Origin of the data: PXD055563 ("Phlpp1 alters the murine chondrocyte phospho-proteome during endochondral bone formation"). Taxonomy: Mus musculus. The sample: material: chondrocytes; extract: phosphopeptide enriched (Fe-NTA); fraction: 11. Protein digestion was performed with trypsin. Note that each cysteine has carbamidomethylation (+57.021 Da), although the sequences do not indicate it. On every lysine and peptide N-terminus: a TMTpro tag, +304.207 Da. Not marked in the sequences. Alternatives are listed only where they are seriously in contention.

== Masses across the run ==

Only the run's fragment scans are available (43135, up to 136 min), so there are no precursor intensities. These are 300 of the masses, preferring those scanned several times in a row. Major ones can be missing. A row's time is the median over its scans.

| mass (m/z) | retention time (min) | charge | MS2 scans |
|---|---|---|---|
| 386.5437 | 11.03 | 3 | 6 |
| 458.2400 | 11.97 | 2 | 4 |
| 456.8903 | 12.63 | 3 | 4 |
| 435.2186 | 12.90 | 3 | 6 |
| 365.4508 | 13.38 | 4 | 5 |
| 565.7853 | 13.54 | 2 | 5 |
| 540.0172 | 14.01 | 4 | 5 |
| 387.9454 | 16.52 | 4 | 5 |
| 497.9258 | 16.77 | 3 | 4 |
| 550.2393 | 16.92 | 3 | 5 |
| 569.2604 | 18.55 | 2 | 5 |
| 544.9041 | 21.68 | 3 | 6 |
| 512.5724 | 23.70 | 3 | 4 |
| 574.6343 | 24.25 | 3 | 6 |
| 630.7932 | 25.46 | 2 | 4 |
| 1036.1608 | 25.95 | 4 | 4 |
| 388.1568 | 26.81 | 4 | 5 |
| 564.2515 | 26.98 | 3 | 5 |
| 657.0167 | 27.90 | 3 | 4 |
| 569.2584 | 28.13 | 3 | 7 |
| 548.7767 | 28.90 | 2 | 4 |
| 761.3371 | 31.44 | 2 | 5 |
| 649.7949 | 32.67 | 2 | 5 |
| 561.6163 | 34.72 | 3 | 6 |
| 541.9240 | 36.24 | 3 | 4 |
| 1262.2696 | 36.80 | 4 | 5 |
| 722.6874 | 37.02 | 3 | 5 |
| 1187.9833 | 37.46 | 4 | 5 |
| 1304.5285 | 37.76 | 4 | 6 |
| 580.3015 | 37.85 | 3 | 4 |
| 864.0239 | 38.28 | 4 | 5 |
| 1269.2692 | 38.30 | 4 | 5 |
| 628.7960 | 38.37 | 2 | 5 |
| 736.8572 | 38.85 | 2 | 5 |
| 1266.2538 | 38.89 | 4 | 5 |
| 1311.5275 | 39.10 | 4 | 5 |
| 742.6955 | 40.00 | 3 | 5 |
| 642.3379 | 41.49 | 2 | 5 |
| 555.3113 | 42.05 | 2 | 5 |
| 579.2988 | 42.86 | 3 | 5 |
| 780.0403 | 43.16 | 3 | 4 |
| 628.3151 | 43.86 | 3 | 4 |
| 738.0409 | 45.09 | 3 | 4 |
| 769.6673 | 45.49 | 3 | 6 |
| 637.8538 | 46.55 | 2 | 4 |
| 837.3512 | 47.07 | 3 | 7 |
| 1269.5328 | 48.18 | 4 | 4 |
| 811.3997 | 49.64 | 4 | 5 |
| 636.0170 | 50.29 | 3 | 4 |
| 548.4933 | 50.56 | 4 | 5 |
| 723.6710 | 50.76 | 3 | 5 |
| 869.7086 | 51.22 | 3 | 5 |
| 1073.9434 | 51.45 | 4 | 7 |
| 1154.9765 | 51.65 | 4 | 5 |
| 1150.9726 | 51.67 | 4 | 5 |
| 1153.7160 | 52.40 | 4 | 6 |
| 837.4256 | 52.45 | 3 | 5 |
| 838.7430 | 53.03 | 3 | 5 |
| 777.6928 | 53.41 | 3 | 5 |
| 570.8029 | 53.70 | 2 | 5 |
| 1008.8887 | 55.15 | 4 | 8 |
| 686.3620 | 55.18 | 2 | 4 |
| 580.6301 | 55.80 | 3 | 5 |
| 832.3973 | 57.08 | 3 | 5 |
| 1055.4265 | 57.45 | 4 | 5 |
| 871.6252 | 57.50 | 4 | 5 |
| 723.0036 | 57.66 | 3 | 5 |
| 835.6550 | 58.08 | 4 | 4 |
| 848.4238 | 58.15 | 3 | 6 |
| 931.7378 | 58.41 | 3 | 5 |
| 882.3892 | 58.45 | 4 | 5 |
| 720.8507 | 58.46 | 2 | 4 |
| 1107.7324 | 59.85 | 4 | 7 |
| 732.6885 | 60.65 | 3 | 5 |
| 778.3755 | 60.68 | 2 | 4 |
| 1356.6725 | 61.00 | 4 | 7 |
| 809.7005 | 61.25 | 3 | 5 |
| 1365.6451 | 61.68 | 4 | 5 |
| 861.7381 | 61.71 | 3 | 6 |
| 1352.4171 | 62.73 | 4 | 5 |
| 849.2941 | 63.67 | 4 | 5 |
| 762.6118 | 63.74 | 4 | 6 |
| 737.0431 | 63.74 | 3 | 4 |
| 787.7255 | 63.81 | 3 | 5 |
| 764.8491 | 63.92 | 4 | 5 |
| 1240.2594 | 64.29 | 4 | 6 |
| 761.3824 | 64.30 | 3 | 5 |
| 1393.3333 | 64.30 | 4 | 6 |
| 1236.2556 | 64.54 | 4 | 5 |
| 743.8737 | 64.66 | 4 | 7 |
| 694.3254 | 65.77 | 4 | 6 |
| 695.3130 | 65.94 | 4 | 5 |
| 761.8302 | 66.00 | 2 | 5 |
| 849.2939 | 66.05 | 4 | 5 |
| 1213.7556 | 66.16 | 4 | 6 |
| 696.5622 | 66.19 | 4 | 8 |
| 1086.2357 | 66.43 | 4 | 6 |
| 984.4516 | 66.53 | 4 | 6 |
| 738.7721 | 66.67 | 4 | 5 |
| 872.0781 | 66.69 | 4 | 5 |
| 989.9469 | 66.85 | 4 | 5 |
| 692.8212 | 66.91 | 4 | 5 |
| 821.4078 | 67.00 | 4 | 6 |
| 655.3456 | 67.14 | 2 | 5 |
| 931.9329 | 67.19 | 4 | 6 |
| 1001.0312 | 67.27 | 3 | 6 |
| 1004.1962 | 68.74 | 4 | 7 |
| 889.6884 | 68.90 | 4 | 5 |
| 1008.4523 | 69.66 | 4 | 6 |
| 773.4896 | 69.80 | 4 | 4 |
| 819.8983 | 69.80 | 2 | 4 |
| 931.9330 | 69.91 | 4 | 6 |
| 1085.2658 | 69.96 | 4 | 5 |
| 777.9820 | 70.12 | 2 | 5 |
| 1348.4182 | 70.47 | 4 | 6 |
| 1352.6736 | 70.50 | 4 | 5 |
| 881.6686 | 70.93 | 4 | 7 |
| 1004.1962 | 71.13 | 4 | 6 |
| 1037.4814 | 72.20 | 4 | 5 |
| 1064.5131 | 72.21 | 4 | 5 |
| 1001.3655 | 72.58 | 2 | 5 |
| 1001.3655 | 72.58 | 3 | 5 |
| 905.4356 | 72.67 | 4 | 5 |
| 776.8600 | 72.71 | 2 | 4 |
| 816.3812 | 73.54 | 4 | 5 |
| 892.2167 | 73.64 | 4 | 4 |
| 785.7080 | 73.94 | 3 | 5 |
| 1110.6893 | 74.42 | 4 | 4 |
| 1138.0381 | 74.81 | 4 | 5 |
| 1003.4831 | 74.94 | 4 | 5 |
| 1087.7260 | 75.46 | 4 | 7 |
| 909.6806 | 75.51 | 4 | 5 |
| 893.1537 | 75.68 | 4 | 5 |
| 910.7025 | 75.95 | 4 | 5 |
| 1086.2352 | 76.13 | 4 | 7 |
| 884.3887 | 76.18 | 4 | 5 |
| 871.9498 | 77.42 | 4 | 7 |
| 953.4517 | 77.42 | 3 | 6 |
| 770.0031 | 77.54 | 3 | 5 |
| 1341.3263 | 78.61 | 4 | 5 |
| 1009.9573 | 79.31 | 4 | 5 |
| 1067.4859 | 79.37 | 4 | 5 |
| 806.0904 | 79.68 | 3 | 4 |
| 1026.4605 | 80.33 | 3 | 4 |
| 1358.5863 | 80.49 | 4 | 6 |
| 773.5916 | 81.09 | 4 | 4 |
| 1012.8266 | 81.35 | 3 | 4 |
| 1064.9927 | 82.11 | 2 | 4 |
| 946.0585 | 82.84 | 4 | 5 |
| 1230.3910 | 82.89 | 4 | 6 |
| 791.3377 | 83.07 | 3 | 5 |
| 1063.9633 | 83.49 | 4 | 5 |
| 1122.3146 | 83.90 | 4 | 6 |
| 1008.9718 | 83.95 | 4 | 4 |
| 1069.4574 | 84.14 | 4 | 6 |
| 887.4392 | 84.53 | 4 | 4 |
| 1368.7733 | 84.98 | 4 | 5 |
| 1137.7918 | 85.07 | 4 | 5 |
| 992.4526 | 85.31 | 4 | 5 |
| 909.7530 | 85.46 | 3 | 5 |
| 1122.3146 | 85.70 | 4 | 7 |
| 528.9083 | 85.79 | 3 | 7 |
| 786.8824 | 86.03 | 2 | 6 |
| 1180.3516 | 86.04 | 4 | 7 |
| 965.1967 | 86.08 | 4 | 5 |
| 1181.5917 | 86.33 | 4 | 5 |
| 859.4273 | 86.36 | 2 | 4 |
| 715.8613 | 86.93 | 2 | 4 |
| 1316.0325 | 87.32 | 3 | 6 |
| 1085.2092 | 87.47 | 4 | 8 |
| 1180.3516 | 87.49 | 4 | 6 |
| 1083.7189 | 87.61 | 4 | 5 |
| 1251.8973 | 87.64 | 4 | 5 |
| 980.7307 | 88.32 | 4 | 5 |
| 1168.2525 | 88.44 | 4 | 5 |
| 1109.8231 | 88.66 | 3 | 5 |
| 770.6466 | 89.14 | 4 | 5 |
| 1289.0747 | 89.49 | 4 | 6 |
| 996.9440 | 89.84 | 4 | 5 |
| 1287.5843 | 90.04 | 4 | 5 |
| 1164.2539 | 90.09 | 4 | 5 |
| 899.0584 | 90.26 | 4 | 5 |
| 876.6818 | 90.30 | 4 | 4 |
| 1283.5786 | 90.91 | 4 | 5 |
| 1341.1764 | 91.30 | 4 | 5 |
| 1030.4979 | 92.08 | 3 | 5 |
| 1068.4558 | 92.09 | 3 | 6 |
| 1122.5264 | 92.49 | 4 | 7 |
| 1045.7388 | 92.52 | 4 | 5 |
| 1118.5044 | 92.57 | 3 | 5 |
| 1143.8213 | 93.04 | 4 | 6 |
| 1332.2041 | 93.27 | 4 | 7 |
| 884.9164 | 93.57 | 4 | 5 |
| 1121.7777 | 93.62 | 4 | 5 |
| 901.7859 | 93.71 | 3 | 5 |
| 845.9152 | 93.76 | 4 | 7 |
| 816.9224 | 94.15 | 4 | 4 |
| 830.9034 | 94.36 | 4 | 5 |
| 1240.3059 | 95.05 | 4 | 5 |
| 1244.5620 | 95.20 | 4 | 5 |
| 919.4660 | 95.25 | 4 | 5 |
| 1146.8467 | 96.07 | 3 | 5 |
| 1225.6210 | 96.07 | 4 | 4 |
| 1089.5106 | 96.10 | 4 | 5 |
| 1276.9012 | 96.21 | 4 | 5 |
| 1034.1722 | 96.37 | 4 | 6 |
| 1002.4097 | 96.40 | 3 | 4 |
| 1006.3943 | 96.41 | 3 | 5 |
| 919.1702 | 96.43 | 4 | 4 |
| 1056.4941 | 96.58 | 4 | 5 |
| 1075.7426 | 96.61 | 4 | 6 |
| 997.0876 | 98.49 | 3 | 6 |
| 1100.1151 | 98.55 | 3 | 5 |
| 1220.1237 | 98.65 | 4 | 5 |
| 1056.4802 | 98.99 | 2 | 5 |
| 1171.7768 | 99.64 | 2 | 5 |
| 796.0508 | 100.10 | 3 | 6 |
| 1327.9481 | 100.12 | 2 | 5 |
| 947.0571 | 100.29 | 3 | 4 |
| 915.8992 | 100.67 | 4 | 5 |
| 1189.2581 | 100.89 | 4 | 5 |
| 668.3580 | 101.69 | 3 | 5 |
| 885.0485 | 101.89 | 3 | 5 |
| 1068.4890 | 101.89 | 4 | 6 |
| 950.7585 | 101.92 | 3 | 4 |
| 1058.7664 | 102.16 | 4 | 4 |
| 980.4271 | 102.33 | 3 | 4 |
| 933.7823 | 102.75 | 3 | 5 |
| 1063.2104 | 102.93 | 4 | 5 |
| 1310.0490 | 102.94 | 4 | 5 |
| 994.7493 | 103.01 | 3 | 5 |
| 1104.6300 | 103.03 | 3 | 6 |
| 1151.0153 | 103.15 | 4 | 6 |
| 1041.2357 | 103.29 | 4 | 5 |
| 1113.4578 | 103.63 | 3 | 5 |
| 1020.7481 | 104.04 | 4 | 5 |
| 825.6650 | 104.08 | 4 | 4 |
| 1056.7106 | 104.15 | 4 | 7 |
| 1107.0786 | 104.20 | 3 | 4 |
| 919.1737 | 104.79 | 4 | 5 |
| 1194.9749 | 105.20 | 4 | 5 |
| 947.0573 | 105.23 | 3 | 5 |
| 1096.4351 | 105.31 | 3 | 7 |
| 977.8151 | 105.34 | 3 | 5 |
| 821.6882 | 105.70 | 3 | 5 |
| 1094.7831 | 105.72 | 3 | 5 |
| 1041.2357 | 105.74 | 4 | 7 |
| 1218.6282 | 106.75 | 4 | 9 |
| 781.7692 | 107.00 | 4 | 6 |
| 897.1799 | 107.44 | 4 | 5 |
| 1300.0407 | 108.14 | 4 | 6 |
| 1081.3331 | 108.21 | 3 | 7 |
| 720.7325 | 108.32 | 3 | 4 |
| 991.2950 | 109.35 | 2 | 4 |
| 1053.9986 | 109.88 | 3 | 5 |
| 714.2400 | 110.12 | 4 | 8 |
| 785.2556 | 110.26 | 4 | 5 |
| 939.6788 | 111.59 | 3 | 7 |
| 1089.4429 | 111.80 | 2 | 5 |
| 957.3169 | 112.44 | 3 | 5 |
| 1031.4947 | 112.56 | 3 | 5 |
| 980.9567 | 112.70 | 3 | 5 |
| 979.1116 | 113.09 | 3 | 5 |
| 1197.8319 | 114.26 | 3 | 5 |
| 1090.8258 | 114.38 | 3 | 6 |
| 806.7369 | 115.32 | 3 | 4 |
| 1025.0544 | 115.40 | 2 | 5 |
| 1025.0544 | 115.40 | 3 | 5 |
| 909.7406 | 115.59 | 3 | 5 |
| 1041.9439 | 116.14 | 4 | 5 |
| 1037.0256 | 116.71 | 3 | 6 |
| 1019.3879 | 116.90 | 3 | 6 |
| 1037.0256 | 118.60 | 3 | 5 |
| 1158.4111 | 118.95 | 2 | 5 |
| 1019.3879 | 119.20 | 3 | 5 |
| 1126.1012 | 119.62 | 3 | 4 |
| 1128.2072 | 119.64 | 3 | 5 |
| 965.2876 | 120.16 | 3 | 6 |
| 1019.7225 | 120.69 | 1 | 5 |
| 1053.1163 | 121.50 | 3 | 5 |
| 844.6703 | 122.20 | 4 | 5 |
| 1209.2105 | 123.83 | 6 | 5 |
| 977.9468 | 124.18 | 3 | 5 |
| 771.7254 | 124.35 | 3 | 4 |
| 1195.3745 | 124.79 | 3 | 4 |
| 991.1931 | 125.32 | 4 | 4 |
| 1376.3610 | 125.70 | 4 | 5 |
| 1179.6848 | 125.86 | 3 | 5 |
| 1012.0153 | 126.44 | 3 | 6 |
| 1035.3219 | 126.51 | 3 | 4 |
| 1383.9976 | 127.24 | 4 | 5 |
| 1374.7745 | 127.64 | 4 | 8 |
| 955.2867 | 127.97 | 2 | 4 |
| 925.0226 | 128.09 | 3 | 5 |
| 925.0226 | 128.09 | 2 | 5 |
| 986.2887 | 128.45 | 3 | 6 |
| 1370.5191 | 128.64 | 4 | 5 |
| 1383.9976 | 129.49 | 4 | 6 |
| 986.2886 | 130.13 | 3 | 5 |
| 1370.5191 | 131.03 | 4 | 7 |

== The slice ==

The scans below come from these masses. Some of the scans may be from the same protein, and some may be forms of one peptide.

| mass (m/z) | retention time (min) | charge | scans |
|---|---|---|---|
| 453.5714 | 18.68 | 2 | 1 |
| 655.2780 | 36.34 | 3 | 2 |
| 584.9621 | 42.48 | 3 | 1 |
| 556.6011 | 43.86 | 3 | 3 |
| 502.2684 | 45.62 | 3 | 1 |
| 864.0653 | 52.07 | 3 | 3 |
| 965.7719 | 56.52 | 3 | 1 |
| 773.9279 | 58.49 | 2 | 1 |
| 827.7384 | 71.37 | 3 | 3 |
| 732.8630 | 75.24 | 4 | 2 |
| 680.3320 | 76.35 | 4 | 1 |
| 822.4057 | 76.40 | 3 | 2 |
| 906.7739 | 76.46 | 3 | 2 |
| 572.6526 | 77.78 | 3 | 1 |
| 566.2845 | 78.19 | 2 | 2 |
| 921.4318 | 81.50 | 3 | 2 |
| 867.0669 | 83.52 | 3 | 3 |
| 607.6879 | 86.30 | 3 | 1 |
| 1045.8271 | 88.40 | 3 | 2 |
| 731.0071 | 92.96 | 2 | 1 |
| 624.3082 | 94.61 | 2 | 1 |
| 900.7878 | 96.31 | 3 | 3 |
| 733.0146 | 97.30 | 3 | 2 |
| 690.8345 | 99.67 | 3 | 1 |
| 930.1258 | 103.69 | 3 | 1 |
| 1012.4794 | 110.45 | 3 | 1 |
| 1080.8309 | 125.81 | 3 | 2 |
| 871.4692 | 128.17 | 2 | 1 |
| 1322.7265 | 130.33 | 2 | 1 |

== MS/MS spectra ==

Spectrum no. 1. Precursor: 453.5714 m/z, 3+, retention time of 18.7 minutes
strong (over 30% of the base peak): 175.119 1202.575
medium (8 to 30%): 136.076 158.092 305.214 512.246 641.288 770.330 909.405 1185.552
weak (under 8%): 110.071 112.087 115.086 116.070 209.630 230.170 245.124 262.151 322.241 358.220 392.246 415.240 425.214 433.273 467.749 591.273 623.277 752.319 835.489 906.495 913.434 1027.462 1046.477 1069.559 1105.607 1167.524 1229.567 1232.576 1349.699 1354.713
Peak annotations:
y1 175.119
y4 512.246
y6 770.330
imm Y 136.076
y5 641.288
y1-NH3 158.092
y7-NH3 909.405
intact tag 305.214
y2 262.151
imm R-NH3 112.087
y2-NH3 245.124
b1 433.273
y5-H2O 623.277
b5^2+ 467.749
y3 425.214
y6-H2O 752.319
Top hit: QREESYSR
Assignment confidence: 99%

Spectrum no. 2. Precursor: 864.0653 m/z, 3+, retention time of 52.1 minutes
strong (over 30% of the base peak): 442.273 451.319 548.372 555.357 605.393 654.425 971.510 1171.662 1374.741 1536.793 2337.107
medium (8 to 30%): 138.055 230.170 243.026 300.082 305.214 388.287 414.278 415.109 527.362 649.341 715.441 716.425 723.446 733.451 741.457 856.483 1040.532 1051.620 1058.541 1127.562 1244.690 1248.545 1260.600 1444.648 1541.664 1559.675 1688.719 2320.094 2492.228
Peak annotations:
y3 605.393
y2 548.372
b1 442.273
b2 555.357
b3 654.425
y1 451.319
b6 971.510
b12-H3PO4 1559.675
y4-NH3 716.425
b4 741.457
b5 856.483
intact tag 305.214
a1 414.278
b13-H3PO4 1688.719
y4-H2O 715.441
y4 733.451
b11-H3PO4 1444.648
a2 527.362
b7-H3PO4 1040.532
b8-H3PO4 1127.562
b4-H2O 723.446
Top hit: HIVSN(+0.98)DS(+79.97)SDSDDEAQGPK
Assignment confidence: 90%

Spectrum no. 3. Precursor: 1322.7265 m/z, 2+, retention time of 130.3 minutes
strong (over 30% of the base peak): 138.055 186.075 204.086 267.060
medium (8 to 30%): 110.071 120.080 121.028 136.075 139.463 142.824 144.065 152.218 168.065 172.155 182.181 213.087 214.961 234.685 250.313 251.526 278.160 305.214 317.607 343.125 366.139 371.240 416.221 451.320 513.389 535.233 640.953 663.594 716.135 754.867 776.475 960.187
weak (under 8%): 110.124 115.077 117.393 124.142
Peak annotations: -
Top hit: unassigned

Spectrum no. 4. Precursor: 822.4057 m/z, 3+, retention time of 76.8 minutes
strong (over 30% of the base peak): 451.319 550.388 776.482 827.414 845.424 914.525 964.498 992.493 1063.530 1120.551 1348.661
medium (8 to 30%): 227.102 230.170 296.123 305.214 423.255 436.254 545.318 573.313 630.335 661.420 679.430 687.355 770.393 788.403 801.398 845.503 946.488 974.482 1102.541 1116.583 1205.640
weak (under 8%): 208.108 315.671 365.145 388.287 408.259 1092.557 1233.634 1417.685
Peak annotations:
a7 964.498
b9 1120.551
y1 451.319
b6 845.424
b7 992.493
b8 1063.530
y4 776.482
y2 550.388
b6-H2O 827.414
b11 1348.661
b2 573.313
b1 436.254
b4 687.355
b5-H2O 770.393
b5 788.403
y3 679.430
a10 1205.640
y5-H3PO4 845.503
intact tag 305.214
b3 630.335
a2 545.318
internal-PE 227.102
b7-H2O 974.482
y5-H3PO4^2+ 423.255
y3-H2O 661.420
b9-H2O 1102.541
b10 1233.634
a9 1092.557
b3^2+ 315.671
a1 408.259
b12-H2O 1417.685
Top hit: MHGGTGFAGIDSSS(+79.97)PEVK
Assignment confidence: 95%

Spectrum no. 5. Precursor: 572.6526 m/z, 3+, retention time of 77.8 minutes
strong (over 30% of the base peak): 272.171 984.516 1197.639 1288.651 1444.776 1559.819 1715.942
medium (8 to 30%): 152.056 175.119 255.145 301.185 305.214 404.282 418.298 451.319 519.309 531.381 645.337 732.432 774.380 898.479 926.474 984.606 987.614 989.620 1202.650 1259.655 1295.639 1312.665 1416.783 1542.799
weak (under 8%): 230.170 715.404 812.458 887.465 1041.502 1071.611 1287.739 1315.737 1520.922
Peak annotations: -
Top hit: unknown

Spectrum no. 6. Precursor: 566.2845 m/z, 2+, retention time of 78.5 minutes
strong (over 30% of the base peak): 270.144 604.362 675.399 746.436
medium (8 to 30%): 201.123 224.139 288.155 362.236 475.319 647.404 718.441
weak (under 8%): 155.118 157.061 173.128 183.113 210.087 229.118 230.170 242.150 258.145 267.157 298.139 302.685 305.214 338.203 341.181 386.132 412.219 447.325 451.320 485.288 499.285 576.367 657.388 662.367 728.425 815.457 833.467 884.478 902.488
Peak annotations:
b4 675.399
b3 604.362
b5 746.436
y2-H3PO4 201.123
b2 475.319
y3-H3PO4 288.155
b1 362.236
a4 647.404
a5 718.441
a3 576.367
b7-H3PO4 902.488
a2 447.325
intact tag 305.214
b4-H2O 657.388
b6 833.467
b6-H2O 815.457
y3 386.132
b5-H2O 728.425
Top hit: GLEAASS(+79.97)L
Assignment confidence: 98%

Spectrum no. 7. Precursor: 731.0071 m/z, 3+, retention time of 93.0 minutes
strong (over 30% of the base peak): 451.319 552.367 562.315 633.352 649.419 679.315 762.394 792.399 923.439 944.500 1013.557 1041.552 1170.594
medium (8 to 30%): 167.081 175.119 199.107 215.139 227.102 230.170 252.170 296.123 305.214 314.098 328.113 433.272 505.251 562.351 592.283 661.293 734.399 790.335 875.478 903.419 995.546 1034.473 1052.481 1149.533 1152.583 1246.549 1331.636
Peak annotations:
y6 679.315
b4 762.394
y7 792.399
b8-H3PO4 1170.594
y8 923.439
b3 633.352
b7-H3PO4 1041.552
b6-H3PO4 944.500
b2 562.315
y9 1052.481
y5 592.283
b1 433.272
internal-PE 227.102
y10 1149.533
intact tag 305.214
y1 175.119
a4 734.399
internal-PE-CO 199.107
y12-H3PO4 1331.636
b5 875.478
y9-H2O 1034.473
y4 505.251
Top hit: QEAELS(+79.97)PEMISSGSWR
Assignment confidence: 99%

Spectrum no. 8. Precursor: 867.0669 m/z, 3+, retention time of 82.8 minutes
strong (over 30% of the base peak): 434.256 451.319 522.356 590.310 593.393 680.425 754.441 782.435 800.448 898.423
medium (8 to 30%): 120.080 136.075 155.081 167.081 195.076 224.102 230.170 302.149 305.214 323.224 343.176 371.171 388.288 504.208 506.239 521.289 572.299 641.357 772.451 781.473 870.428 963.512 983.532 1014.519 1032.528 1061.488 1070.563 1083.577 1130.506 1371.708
Peak annotations:
y1 451.319
y2 522.356
b3-H3PO4 590.310
y4 680.425
y3 593.393
b1 434.256
b5 898.423
b5-H3PO4 800.448
b7-H3PO4 1130.506
y8 1070.563
intact tag 305.214
a5 870.428
y5 781.473
b6 1061.488
y7 983.532
internal-PGF 302.149
imm F 120.080
imm Y 136.075
b6-H3PO4 963.512
b2 521.289
internal-PG 155.081
y11 1371.708
internal-PGFSD 504.208
Top hit: ESS(+79.97)PLYS(+79.97)PGFSDSTSAAK
Assignment confidence: 98%

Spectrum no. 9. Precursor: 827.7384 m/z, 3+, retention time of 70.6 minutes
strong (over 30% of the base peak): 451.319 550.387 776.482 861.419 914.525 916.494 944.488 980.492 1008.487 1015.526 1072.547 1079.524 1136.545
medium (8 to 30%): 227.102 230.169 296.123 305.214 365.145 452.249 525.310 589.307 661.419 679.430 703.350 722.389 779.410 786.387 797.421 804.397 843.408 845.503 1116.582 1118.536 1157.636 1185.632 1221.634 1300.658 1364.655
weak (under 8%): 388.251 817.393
Against scan 4, this peptide measures about 16.00 Da heavier. Recurring here: that scan's y1, y2, y3 and y4. Moved by the same mass: scan 4's b1 to 452.249, b2 to 589.307, b4 to 703.350, b5 to 804.397, b6 to 861.419.
Peak annotations:
y1 451.319
y4 776.482
a7 980.492
y2 550.387
b9 1136.545
b7 1008.487
b6 861.419
b8 1079.524
b9-CH4SO 1072.547
b7-CH4SO 944.488
b8-CH4SO 1015.526
b6-H2O 843.408
y5-H3PO4 845.503
b11-CH4SO 1300.658
b6-CH4SO 797.421
y3 679.430
b11 1364.655
b5-H2O 786.387
b2 589.307
intact tag 305.214
b5 804.397
internal-PE 227.102
b2-CH4SO 525.310
b4 703.350
b9-H2O 1118.536
b1 452.249
y3-H2O 661.419
b10-CH4SO 1185.632
Top hit: M(+15.99)HGGTGFAGIDSSS(+79.97)PEVK
Assignment confidence: 80%
Runners-up: M(+15.99)HGGTGFAGIDS(+79.97)SSPEVK, probability 10%; M(+15.99)HGGTGFAGIDSS(+79.97)SPEVK, probability 5%
Positional isomers that this scan does not fully resolve.

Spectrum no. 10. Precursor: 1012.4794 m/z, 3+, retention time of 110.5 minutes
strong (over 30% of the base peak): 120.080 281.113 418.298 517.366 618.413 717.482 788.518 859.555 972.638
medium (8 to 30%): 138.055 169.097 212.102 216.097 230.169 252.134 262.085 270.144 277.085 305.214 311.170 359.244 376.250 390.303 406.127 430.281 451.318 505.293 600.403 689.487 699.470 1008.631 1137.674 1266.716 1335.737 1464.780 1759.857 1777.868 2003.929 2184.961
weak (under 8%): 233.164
Peak annotations:
b6 859.555
b5 788.518
imm F 120.080
b3 618.413
b7 972.638
b4 717.482
b1 418.298
b2 517.366
intact tag 305.214
b4-H2O 699.470
internal-NP 212.102
internal-PNV 311.170
a1 390.303
b3-H2O 600.403
internal-SQ 216.097
internal-NM(+15.99) 262.085
internal-M(+15.99)EE 406.127
internal-PA 169.097
a4 689.487
internal-M(+15.99)E 277.085
Top hit: IVTVAAISQDSNPAT(+79.97)PNVSTNM(+15.99)EEF
Assignment confidence: 45%
Runners-up: IVTVAAISQDSNPATPNVS(+79.97)TNM(+15.99)EEF, probability 15%; IVTVAAISQDS(+79.97)NPATPNVSTNM(+15.99)EEF, probability 10%; IVTVAAISQDSNPATPNVST(+79.97)NM(+15.99)EEF, probability 10%
Positional isomers that this scan does not fully resolve.

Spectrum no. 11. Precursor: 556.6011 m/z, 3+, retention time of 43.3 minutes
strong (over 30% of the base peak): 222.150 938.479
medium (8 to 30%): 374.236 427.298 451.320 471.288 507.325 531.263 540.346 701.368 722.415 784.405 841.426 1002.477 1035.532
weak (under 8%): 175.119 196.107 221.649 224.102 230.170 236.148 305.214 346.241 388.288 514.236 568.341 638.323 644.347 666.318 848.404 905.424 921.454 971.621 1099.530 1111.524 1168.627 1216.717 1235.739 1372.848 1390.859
Peak annotations:
y9-CH4SO 938.479
y6 701.368
y8-CH4SO 841.426
y9 1002.477
y4 531.263
b2-H3PO4 471.288
b5-H3PO4 722.415
y7-CH4SO 784.405
y10-CH4SO 1035.532
y8 905.424
a3 638.323
intact tag 305.214
y1 175.119
b3-H3PO4 568.341
b3 666.318
y10 1099.530
y5 644.347
y7 848.404
y4-NH3 514.236
Top hit: S(+79.97)PPPGM(+15.99)GLNQNR
Assignment confidence: 99%

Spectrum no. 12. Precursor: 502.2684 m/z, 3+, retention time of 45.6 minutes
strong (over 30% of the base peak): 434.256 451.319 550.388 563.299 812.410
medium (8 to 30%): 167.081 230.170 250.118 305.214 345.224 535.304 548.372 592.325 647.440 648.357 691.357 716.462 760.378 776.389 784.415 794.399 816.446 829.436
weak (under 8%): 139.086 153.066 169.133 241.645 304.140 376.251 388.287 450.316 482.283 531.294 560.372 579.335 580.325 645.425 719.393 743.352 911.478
Peak annotations:
y1 451.319
b2 563.299
y2 550.388
b1 434.256
b3 691.357
y3 647.440
intact tag 305.214
b4-H3PO4 760.378
y4-H3PO4 716.462
a2 535.304
Top hit: EEQS(+79.97)PVK
Assignment confidence: 90%

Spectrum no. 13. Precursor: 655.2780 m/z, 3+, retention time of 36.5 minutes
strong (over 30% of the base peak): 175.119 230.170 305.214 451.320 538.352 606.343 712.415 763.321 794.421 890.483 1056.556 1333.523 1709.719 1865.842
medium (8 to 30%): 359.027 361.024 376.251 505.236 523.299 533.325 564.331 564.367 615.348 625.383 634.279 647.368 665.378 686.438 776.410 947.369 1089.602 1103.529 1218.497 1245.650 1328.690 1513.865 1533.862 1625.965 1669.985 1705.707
Peak annotations: -
Top hit: no reliable match

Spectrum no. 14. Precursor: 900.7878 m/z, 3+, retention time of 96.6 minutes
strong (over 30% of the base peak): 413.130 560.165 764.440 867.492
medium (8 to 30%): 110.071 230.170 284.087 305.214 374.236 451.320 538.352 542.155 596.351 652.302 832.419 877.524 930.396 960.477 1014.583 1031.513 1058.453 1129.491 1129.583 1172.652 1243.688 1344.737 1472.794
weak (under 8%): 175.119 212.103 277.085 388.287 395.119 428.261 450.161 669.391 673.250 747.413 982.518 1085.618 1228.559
Peak annotations:
y8 764.440
b7 1129.491
y9 877.524
b7-H3PO4 1031.513
b6-H3PO4 960.477
y10 1014.583
y12 1172.652
imm H 110.071
intact tag 305.214
y15 1472.794
y14 1344.737
b5-H3PO4 832.419
y6 596.351
y13 1243.688
b6 1058.453
b3-H2O 652.302
b5 930.396
y8-NH3 747.413
y11 1085.618
b8 1228.559
y4 428.261
y1 175.119
Top hit: S(+79.97)PTMEQAVQTASAHLPAPAPVGR
Assignment confidence: 98%

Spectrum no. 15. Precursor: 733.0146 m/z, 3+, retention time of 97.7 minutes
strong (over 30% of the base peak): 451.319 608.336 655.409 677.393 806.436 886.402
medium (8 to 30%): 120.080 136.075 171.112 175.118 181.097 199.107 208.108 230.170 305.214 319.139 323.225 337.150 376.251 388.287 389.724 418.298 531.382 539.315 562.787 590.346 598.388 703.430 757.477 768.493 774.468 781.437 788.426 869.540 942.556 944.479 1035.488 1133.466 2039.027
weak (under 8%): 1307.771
Peak annotations:
y3 655.409
y1 451.319
b3-H3PO4 608.336
b5-H3PO4 806.436
b5-H2O 886.402
y2 598.388
y4 768.493
intact tag 305.214
b1 376.251
imm F 120.080
imm Y 136.075
b2 539.315
internal-LG 171.112
internal-PT-H2O 181.097
internal-PT 199.107
y5 869.540
b7-H3PO4 1133.466
Top hit: AYS(+79.97)PTCS(+79.97)PTLGFK
Assignment confidence: 90%
Runners-up: AYS(+79.97)PT(+79.97)CSPTLGFK, probability 5%
Positional isomers that this scan does not fully resolve.

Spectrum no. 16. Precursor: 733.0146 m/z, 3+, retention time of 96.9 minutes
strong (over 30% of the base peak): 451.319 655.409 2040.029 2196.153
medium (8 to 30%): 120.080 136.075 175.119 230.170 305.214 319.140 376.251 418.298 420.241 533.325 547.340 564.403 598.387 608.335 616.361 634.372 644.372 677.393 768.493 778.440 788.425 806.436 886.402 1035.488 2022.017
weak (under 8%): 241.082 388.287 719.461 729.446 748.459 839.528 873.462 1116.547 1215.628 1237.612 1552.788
Same precursor as scan 15. Recurring here: that scan's b1, y1, y2, y3 and y4.
Peak annotations:
y3 655.409
y1 451.319
b3-H3PO4 608.335
b5-H3PO4 806.436
b5-H2O 886.402
y2 598.387
y4 768.493
imm Y 136.075
b1 376.251
intact tag 305.214
imm F 120.080
Top hit: AYS(+79.97)PTCS(+79.97)PTLGFK
Assignment confidence: 90%
Runners-up: AYS(+79.97)PTCSPT(+79.97)LGFK, probability 5%
Positional isomers that this scan does not fully resolve.

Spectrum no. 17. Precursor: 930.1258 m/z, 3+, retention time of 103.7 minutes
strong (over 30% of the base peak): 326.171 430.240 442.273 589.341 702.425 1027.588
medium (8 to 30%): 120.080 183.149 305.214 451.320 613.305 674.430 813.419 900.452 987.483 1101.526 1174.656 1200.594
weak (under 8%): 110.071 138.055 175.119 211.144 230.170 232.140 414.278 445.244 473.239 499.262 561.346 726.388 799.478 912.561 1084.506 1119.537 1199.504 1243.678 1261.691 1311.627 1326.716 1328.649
Peak annotations:
b3 702.425
b2 589.341
b6 1027.588
b1 442.273
internal-PLD 326.171
y4 430.240
y11-H3PO4 1101.526
a3 674.430
imm F 120.080
y12-H3PO4 1200.594
b7 1174.656
y10-H3PO4 987.483
y6-H3PO4 613.305
y8-H3PO4 813.419
y9-H3PO4 900.452
internal-LP-CO 183.149
intact tag 305.214
a2 561.346
b8-H2O 1243.678
internal-PLDF 473.239
b5 912.561
b4 799.478
y1 175.119
b8 1261.691
internal-LP 211.144
y7-H3PO4 726.388
a1 414.278
y2 232.140
y5-H3PO4 499.262
y11 1199.504
y13-H3PO4 1328.649
imm H 110.071
Top hit: HFLPLDFSTQVNSSSLNS(+79.97)PTGR
Assignment confidence: 99%

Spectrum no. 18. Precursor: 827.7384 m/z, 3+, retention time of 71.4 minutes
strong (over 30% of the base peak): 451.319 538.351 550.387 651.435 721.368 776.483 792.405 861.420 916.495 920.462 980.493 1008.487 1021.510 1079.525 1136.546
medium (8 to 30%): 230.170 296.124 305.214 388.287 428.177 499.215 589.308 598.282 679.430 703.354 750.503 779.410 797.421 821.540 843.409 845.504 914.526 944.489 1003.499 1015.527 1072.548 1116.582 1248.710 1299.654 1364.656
Relative to scan 4, the neutral mass is about 16.00 Da heavier. Shared peaks include that scan's y1, y2, y3 and y4. Moved by the same mass: scan 4's b2 to 589.308, b4 to 703.354, b6 to 861.420, b7 to 1008.487, b8 to 1079.525.
Peak annotations:
y1 451.319
a7 980.493
b9 1136.546
y4 776.483
y2 550.387
b7 1008.487
b8 1079.525
b6 861.420
b9-CH4SO 1072.548
b6-H2O 843.409
y5-H3PO4 845.504
b8-CH4SO 1015.527
b6-CH4SO 797.421
b4 703.354
b7-CH4SO 944.489
y3 679.430
intact tag 305.214
b11 1364.656
b2 589.308
Top hit: M(+15.99)HGGTGFAGIDSSS(+79.97)PEVK
Assignment confidence: 80%
Runners-up: M(+15.99)HGGTGFAGIDS(+79.97)SSPEVK, probability 10%; M(+15.99)HGGTGFAGIDSS(+79.97)SPEVK, probability 5%
Positional isomers that this scan does not fully resolve.

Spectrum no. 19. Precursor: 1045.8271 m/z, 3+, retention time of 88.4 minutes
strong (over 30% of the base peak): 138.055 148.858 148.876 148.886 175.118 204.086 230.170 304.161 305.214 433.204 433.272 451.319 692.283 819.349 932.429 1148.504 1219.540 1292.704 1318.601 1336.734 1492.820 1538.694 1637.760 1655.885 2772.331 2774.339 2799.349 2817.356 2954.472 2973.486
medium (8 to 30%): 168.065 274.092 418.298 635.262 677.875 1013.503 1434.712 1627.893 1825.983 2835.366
Peak annotations:
b7-H3PO4 1336.734
y11-CH4SO 1219.540
y3 433.204
y15-CH4SO 1637.760
intact tag 305.214
y1 175.118
y14-CH4SO 1538.694
y10-CH4SO 1148.504
b1 433.272
y2 304.161
y8-CH4SO 932.429
y7-CH4SO 819.349
b9-H3PO4 1492.820
b10-H3PO4 1655.885
y12-CH4SO 1318.601
b7 1434.712
b12-H3PO4 1825.983
y5 635.262
Top hit: QTS(+79.97)KGEDVGYVASEITM(+15.99)SDEER
Assignment confidence: 30%
Runners-up: QTSKGEDVGYVASEIT(+79.97)M(+15.99)SDEER, probability 20%; QT(+79.97)SKGEDVGYVASEITM(+15.99)SDEER, probability 20%; QTSKGEDVGYVAS(+79.97)EITM(+15.99)SDEER, probability 15%
Positional isomers that this scan does not fully resolve.

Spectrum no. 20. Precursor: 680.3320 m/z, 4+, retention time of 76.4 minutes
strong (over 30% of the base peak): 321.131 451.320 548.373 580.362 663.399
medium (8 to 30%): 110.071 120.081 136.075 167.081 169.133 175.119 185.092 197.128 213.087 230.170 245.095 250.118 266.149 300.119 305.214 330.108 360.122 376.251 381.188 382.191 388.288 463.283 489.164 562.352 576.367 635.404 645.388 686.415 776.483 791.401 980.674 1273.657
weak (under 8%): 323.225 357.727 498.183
Peak annotations:
y1 451.320
b4 663.399
y2 580.362
a3 548.373
intact tag 305.214
b3 576.367
internal-PV-CO 169.133
y9-H3PO4 1273.657
b2 463.283
internal-PM(+15.99)D 360.122
b1 376.251
b4-H2O 645.388
internal-PD 213.087
internal-PM(+15.99) 245.095
internal-PM(+15.99)DE 489.164
internal-SP-H2O 167.081
internal-PDS 300.119
y4 776.483
a4 635.404
y2-H2O 562.352
internal-SP 185.092
internal-PV 197.128
Top hit: ASLSPM(+15.99)DEPVPDSES(+79.97)PVEK
Assignment confidence: 75%
Runners-up: ASLSPM(+15.99)DEPVPDS(+79.97)ESPVEK, probability 10%
Positional isomers that this scan does not fully resolve.

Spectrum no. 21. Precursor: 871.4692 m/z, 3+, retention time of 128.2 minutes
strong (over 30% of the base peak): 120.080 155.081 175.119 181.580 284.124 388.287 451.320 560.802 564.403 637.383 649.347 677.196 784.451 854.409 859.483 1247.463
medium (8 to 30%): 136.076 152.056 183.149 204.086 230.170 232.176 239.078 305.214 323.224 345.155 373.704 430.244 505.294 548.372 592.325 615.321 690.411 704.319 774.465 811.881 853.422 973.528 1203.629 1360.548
Peak annotations:
imm F 120.080
y1 451.320
b6 859.483
b4 649.347
y4 784.451
y3 637.383
intact tag 305.214
b9-H2O 1203.629
b7 973.528
b2 505.294
b3 592.325
Top hit: EASGPINFTVFLTM(+15.99)FGEK
Assignment confidence: 90%

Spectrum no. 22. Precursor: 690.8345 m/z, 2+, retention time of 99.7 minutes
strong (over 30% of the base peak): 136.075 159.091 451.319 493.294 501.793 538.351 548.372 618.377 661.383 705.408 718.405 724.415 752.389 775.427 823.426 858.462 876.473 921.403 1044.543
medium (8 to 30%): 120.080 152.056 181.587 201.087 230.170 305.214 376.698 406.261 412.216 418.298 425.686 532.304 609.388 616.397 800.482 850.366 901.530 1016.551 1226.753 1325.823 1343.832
Peak annotations:
b4 705.408
imm Y 136.075
b3 618.377
intact tag 305.214
b1 418.298
b5-H2O 800.482
b6-H3PO4 901.530
Top hit: LEASIT(+79.97)EYA
Assignment confidence: 85%

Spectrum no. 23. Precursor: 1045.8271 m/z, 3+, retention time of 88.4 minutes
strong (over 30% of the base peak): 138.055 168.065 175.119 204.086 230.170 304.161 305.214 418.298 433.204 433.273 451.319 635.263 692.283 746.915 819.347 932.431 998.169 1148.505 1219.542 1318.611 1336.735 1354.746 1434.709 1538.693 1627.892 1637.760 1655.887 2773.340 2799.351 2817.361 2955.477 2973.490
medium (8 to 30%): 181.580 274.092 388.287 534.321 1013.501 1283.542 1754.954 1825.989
Peak annotations:
y11-CH4SO 1219.542
y3 433.204
y1 175.119
b7-H3PO4 1336.735
y15-CH4SO 1637.760
b1 433.273
intact tag 305.214
y14-CH4SO 1538.693
y10-CH4SO 1148.505
y12-CH4SO 1318.611
y2 304.161
b10-H3PO4 1655.887
y7-CH4SO 819.347
b9-H3PO4^2+ 746.915
b7 1434.709
y8-CH4SO 932.431
y5 635.263
b12-H3PO4 1825.989
b2 534.321
y11 1283.542
b11-H3PO4 1754.954
Top hit: QTS(+79.97)KGEDVGYVASEITM(+15.99)SDEER
Assignment confidence: 98%

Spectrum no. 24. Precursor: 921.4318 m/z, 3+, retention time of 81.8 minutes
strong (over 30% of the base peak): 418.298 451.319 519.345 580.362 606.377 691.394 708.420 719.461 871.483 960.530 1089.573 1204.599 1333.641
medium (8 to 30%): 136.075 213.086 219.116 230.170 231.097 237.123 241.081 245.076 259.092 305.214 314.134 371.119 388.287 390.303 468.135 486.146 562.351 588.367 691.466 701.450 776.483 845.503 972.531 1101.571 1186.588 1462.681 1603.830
Peak annotations:
y1 451.319
b4 719.461
y2 580.362
y3 708.420
b3 606.377
b9-H3PO4 1204.599
b8-H3PO4 1089.573
b1 418.298
b7-H3PO4 960.530
y4 871.483
b10-H3PO4 1333.641
b2 519.345
y3-NH3 691.394
intact tag 305.214
imm Y 136.075
b4-H2O 701.450
y5 972.531
internal-ET-H2O 213.086
b3-H2O 588.367
b11-H3PO4 1462.681
a4 691.466
internal-EE-H2O 241.081
b5 776.483
y2-H2O 562.351
b6-H3PO4 845.503
internal-DE 245.076
internal-ET 231.097
y6 1101.571
internal-EE 259.092
a1 390.303
Top hit: LTSIGS(+79.97)DEDEETETYQEK
Assignment confidence: 99%

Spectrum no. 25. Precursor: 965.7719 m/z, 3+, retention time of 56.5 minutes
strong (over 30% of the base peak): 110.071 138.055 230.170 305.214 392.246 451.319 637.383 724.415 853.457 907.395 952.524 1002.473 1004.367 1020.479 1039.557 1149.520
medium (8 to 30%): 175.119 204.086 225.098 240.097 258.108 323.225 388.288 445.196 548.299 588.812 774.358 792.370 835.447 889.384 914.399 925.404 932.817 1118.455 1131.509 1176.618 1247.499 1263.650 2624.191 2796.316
Peak annotations:
y7 1039.557
b6-H3PO4 907.395
y5 853.457
y4 724.415
y1 451.319
y6 952.524
b1 392.246
imm H 110.071
b8-H3PO4 1149.520
y3 637.383
b7-H3PO4 1020.479
intact tag 305.214
y8 1176.618
internal-EQ-H2O 240.097
internal-SH 225.098
y9 1263.650
y5-H2O 835.447
y8^2+ 588.812
b3-H3PO4 548.299
b7 1118.455
internal-EQ 258.108
b5-H3PO4 792.370
b8 1247.499
Top hit: SSS(+79.97)EDDIEQQESHSVESGEK
Assignment confidence: 65%
Runners-up: SS(+79.97)SEDDIEQQESHSVESGEK, probability 30%; S(+79.97)SSEDDIEQQESHSVESGEK, probability 5%
Positional isomers that this scan does not fully resolve.

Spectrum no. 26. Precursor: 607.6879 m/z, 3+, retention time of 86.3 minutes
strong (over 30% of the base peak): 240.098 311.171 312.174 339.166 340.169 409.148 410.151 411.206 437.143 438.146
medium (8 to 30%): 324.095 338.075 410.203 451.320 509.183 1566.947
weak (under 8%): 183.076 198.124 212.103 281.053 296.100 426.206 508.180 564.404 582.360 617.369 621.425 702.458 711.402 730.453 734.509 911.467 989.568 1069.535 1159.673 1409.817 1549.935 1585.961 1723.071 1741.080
Peak annotations:
y1 451.320
b3-H2O 617.369
y3 621.425
b4-H2O 730.453
b7-H3PO4 989.568
b5-H2O 911.467
y4 734.509
b9-H3PO4 1159.673
y2 564.404
b7-H2O 1069.535
Top hit: RSSIT(+79.97)SALGLK
Assignment confidence: 40%
Runners-up: RSS(+79.97)ITSALGLK, probability 20%; RS(+79.97)SITSALGLK, probability 15%; RSSITS(+79.97)ALGLK, probability 10%
Positional isomers that this scan does not fully resolve.

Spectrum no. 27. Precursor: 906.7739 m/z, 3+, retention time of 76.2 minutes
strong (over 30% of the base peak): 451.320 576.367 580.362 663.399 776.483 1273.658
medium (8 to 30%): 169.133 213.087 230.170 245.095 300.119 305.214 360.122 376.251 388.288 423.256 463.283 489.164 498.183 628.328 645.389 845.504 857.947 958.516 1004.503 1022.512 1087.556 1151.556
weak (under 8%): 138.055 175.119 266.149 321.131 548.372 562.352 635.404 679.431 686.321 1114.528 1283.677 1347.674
Peak annotations:
b4 663.399
y9-H3PO4 1273.658
y1 451.320
y4 776.483
y2 580.362
b3 576.367
internal-PM(+15.99)D 360.122
b8-CH4SO 1087.556
b8 1151.556
intact tag 305.214
b1 376.251
b4-H2O 645.389
b2 463.283
internal-PM(+15.99)DE 489.164
internal-PD 213.087
internal-PDS 300.119
y5-H3PO4^2+ 423.256
b7-CH4SO 958.516
b7 1022.512
y5-H3PO4 845.504
internal-PM(+15.99) 245.095
b7-H2O 1004.503
a3 548.372
y3 679.431
b10-CH4SO 1283.677
y2-H2O 562.352
b10 1347.674
y9^2+ 686.321
a4 635.404
Top hit: ASLSPM(+15.99)DEPVPDSES(+79.97)PVEK
Assignment confidence: 98%

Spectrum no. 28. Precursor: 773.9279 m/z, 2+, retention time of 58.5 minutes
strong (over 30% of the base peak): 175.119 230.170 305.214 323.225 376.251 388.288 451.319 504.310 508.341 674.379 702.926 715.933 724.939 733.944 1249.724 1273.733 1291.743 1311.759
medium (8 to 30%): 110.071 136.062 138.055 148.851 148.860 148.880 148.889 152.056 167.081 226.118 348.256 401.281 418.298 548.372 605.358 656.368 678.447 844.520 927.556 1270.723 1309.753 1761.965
Peak annotations:
b4-H3PO4 674.379
intact tag 305.214
y1 451.319
b1 376.251
y2 508.341
precursor-H3PO4^2+ 724.939
b2 504.310
a1 348.256
y4 678.447
y6-H3PO4 844.520
b3 605.358
Top hit: AQTS(+79.97)PGLGK
Assignment confidence: 99%

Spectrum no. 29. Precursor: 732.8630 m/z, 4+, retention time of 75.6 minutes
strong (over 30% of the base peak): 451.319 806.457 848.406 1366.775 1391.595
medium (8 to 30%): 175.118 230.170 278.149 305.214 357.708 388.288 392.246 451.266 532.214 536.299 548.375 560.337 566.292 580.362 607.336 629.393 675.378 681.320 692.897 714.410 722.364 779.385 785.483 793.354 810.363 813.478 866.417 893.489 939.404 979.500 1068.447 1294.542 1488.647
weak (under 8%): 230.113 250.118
Peak annotations:
y1 451.319
y4 806.457
b3-H3PO4 560.337
b5-H3PO4 714.410
intact tag 305.214
y2 580.362
b6-H3PO4 813.478
y5 893.489
b1 392.246
Top hit: SVS(+79.97)PGVTQAVVEEHCASPEEK
Assignment confidence: 90%

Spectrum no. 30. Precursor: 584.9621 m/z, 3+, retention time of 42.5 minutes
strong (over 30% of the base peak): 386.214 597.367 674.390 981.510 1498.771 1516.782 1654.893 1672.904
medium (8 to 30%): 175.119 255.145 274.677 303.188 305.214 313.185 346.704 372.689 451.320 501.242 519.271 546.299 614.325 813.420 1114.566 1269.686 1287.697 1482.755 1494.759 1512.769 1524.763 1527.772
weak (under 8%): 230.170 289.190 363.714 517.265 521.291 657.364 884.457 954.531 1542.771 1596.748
Peak annotations:
b4-H3PO4 674.390
y10 981.510
y4 386.214
b10-H3PO4 1269.686
y8 813.420
b3^2+ 303.188
y1 175.119
y2-NH3 255.145
internal-AQL 313.185
y5 501.242
y6 614.325
b2^2+ 274.677
intact tag 305.214
y9 884.457
b8-H3PO4^2+ 521.291
Top hit: SRGS(+79.97)PAAQLDGGPR
Assignment confidence: 99%

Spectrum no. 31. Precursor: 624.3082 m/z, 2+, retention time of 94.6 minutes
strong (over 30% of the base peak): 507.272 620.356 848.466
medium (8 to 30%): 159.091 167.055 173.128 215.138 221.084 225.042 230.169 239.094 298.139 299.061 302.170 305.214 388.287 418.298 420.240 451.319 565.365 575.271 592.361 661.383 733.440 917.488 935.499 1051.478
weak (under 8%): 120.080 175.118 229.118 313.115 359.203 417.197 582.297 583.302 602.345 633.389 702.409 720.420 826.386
Peak annotations:
b3 620.356
b5 848.466
b2 507.272
b4 733.440
b6-H2O 917.488
a3 592.361
intact tag 305.214
y2-H3PO4 215.138
b1 420.240
b6 935.499
y3-H3PO4 302.170
internal-ID 229.118
b3-H2O 602.345
y4-H3PO4 417.197
y2 313.115
Top hit: DSLIDSLT(+79.97)
Assignment confidence: 98%

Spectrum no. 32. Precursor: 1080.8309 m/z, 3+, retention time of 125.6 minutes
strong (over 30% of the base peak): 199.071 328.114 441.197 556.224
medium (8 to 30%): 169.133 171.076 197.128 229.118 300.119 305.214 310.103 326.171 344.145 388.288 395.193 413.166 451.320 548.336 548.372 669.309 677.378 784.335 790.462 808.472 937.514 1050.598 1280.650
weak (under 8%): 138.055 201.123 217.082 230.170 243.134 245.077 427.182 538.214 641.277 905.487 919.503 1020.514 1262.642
Peak annotations: -
Top hit: unassigned

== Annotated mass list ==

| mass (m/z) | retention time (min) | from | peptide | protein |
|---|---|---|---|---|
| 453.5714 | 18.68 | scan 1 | QREESYSR | Sfpq |
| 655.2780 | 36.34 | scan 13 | unknown | - |
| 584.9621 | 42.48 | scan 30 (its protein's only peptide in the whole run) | SRGS(+79.97)PAAQLDGGPR | Pex39 (rests on one peptide) |
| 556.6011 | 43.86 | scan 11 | S(+79.97)PPPGM(+15.99)GLNQNR | Sfpq |
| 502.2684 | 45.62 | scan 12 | EEQS(+79.97)PVK | Map1b |
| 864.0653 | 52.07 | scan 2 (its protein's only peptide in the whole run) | HIVSN(+0.98)DS(+79.97)SDSDDEAQGPK | Pla2g4a (rests on one peptide) |
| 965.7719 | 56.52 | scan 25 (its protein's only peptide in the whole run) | SSS(+79.97)EDDIEQQESHSVESGEK (site uncertain) | Nom1 (rests on one peptide) |
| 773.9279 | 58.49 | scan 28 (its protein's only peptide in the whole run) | AQTS(+79.97)PGLGK | Txnrd3 (rests on one peptide) |
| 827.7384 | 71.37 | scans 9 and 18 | M(+15.99)HGGTGFAGIDSSS(+79.97)PEVK (site uncertain) | Pcbp1 |
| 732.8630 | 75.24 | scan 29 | SVS(+79.97)PGVTQAVVEEHCASPEEK | Map1b |
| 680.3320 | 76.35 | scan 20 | ASLSPM(+15.99)DEPVPDSES(+79.97)PVEK (site uncertain) | Map1b |
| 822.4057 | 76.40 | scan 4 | MHGGTGFAGIDSSS(+79.97)PEVK | Pcbp1 |
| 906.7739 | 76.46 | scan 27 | ASLSPM(+15.99)DEPVPDSES(+79.97)PVEK | Map1b |
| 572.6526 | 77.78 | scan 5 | unknown | - |
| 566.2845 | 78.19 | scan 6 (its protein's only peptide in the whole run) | GLEAASS(+79.97)L | Rnaseh2a (rests on one peptide) |
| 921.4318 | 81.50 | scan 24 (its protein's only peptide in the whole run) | LTSIGS(+79.97)DEDEETETYQEK | Slc12a6 (rests on one peptide) |
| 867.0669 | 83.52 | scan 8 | ESS(+79.97)PLYS(+79.97)PGFSDSTSAAK | Map1b |
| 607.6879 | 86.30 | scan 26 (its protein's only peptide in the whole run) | RSSIT(+79.97)SALGLK (site uncertain) | cDNA sequence BC034090 (A0A087WP46) (rests on one peptide) |
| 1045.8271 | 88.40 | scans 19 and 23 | QTS(+79.97)KGEDVGYVASEITM(+15.99)SDEER | Sash1 |
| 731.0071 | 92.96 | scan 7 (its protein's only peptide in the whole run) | QEAELS(+79.97)PEMISSGSWR | Farsa (rests on one peptide) |
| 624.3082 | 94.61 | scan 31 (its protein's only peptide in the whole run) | DSLIDSLT(+79.97) | Eif6 (rests on one peptide) |
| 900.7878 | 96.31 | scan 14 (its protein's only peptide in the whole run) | S(+79.97)PTMEQAVQTASAHLPAPAPVGR | Lsm14a (rests on one peptide) |
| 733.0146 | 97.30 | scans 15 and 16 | AYS(+79.97)PTCS(+79.97)PTLGFK (site uncertain) | Ahdc1 |
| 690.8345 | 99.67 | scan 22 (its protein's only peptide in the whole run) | LEASIT(+79.97)EYA | Txn (rests on one peptide) |
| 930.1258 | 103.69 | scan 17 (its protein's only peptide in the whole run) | HFLPLDFSTQVNSSSLNS(+79.97)PTGR | Rxra (rests on one peptide) |
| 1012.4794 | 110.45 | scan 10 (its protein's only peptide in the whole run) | IVTVAAISQDSNPAT(+79.97)PNVSTNM(+15.99)EEF (only a guess) | Sp4, if the peptide is right (rests on one peptide) |
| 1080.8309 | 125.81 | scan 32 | unknown | - |
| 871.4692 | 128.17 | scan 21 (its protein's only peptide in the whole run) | EASGPINFTVFLTM(+15.99)FGEK | Myl11 (rests on one peptide) |
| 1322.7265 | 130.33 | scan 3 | unknown | - |

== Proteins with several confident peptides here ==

- Scans 1 and 11: 2 peptides of Splicing factor, proline- and glutamine-rich (Sfpq, Q8VIJ6). These scans cover residues 33-44 and 584-591 of its 699 residues.
- Scans 8, 12, 20, 27 and 29: 4 peptides of Microtubule-associated protein 1B (Map1b, P14873). These scans cover residues 611-617, 1291-1311, 1370-1388 and 1787-1804 of its 2464 residues.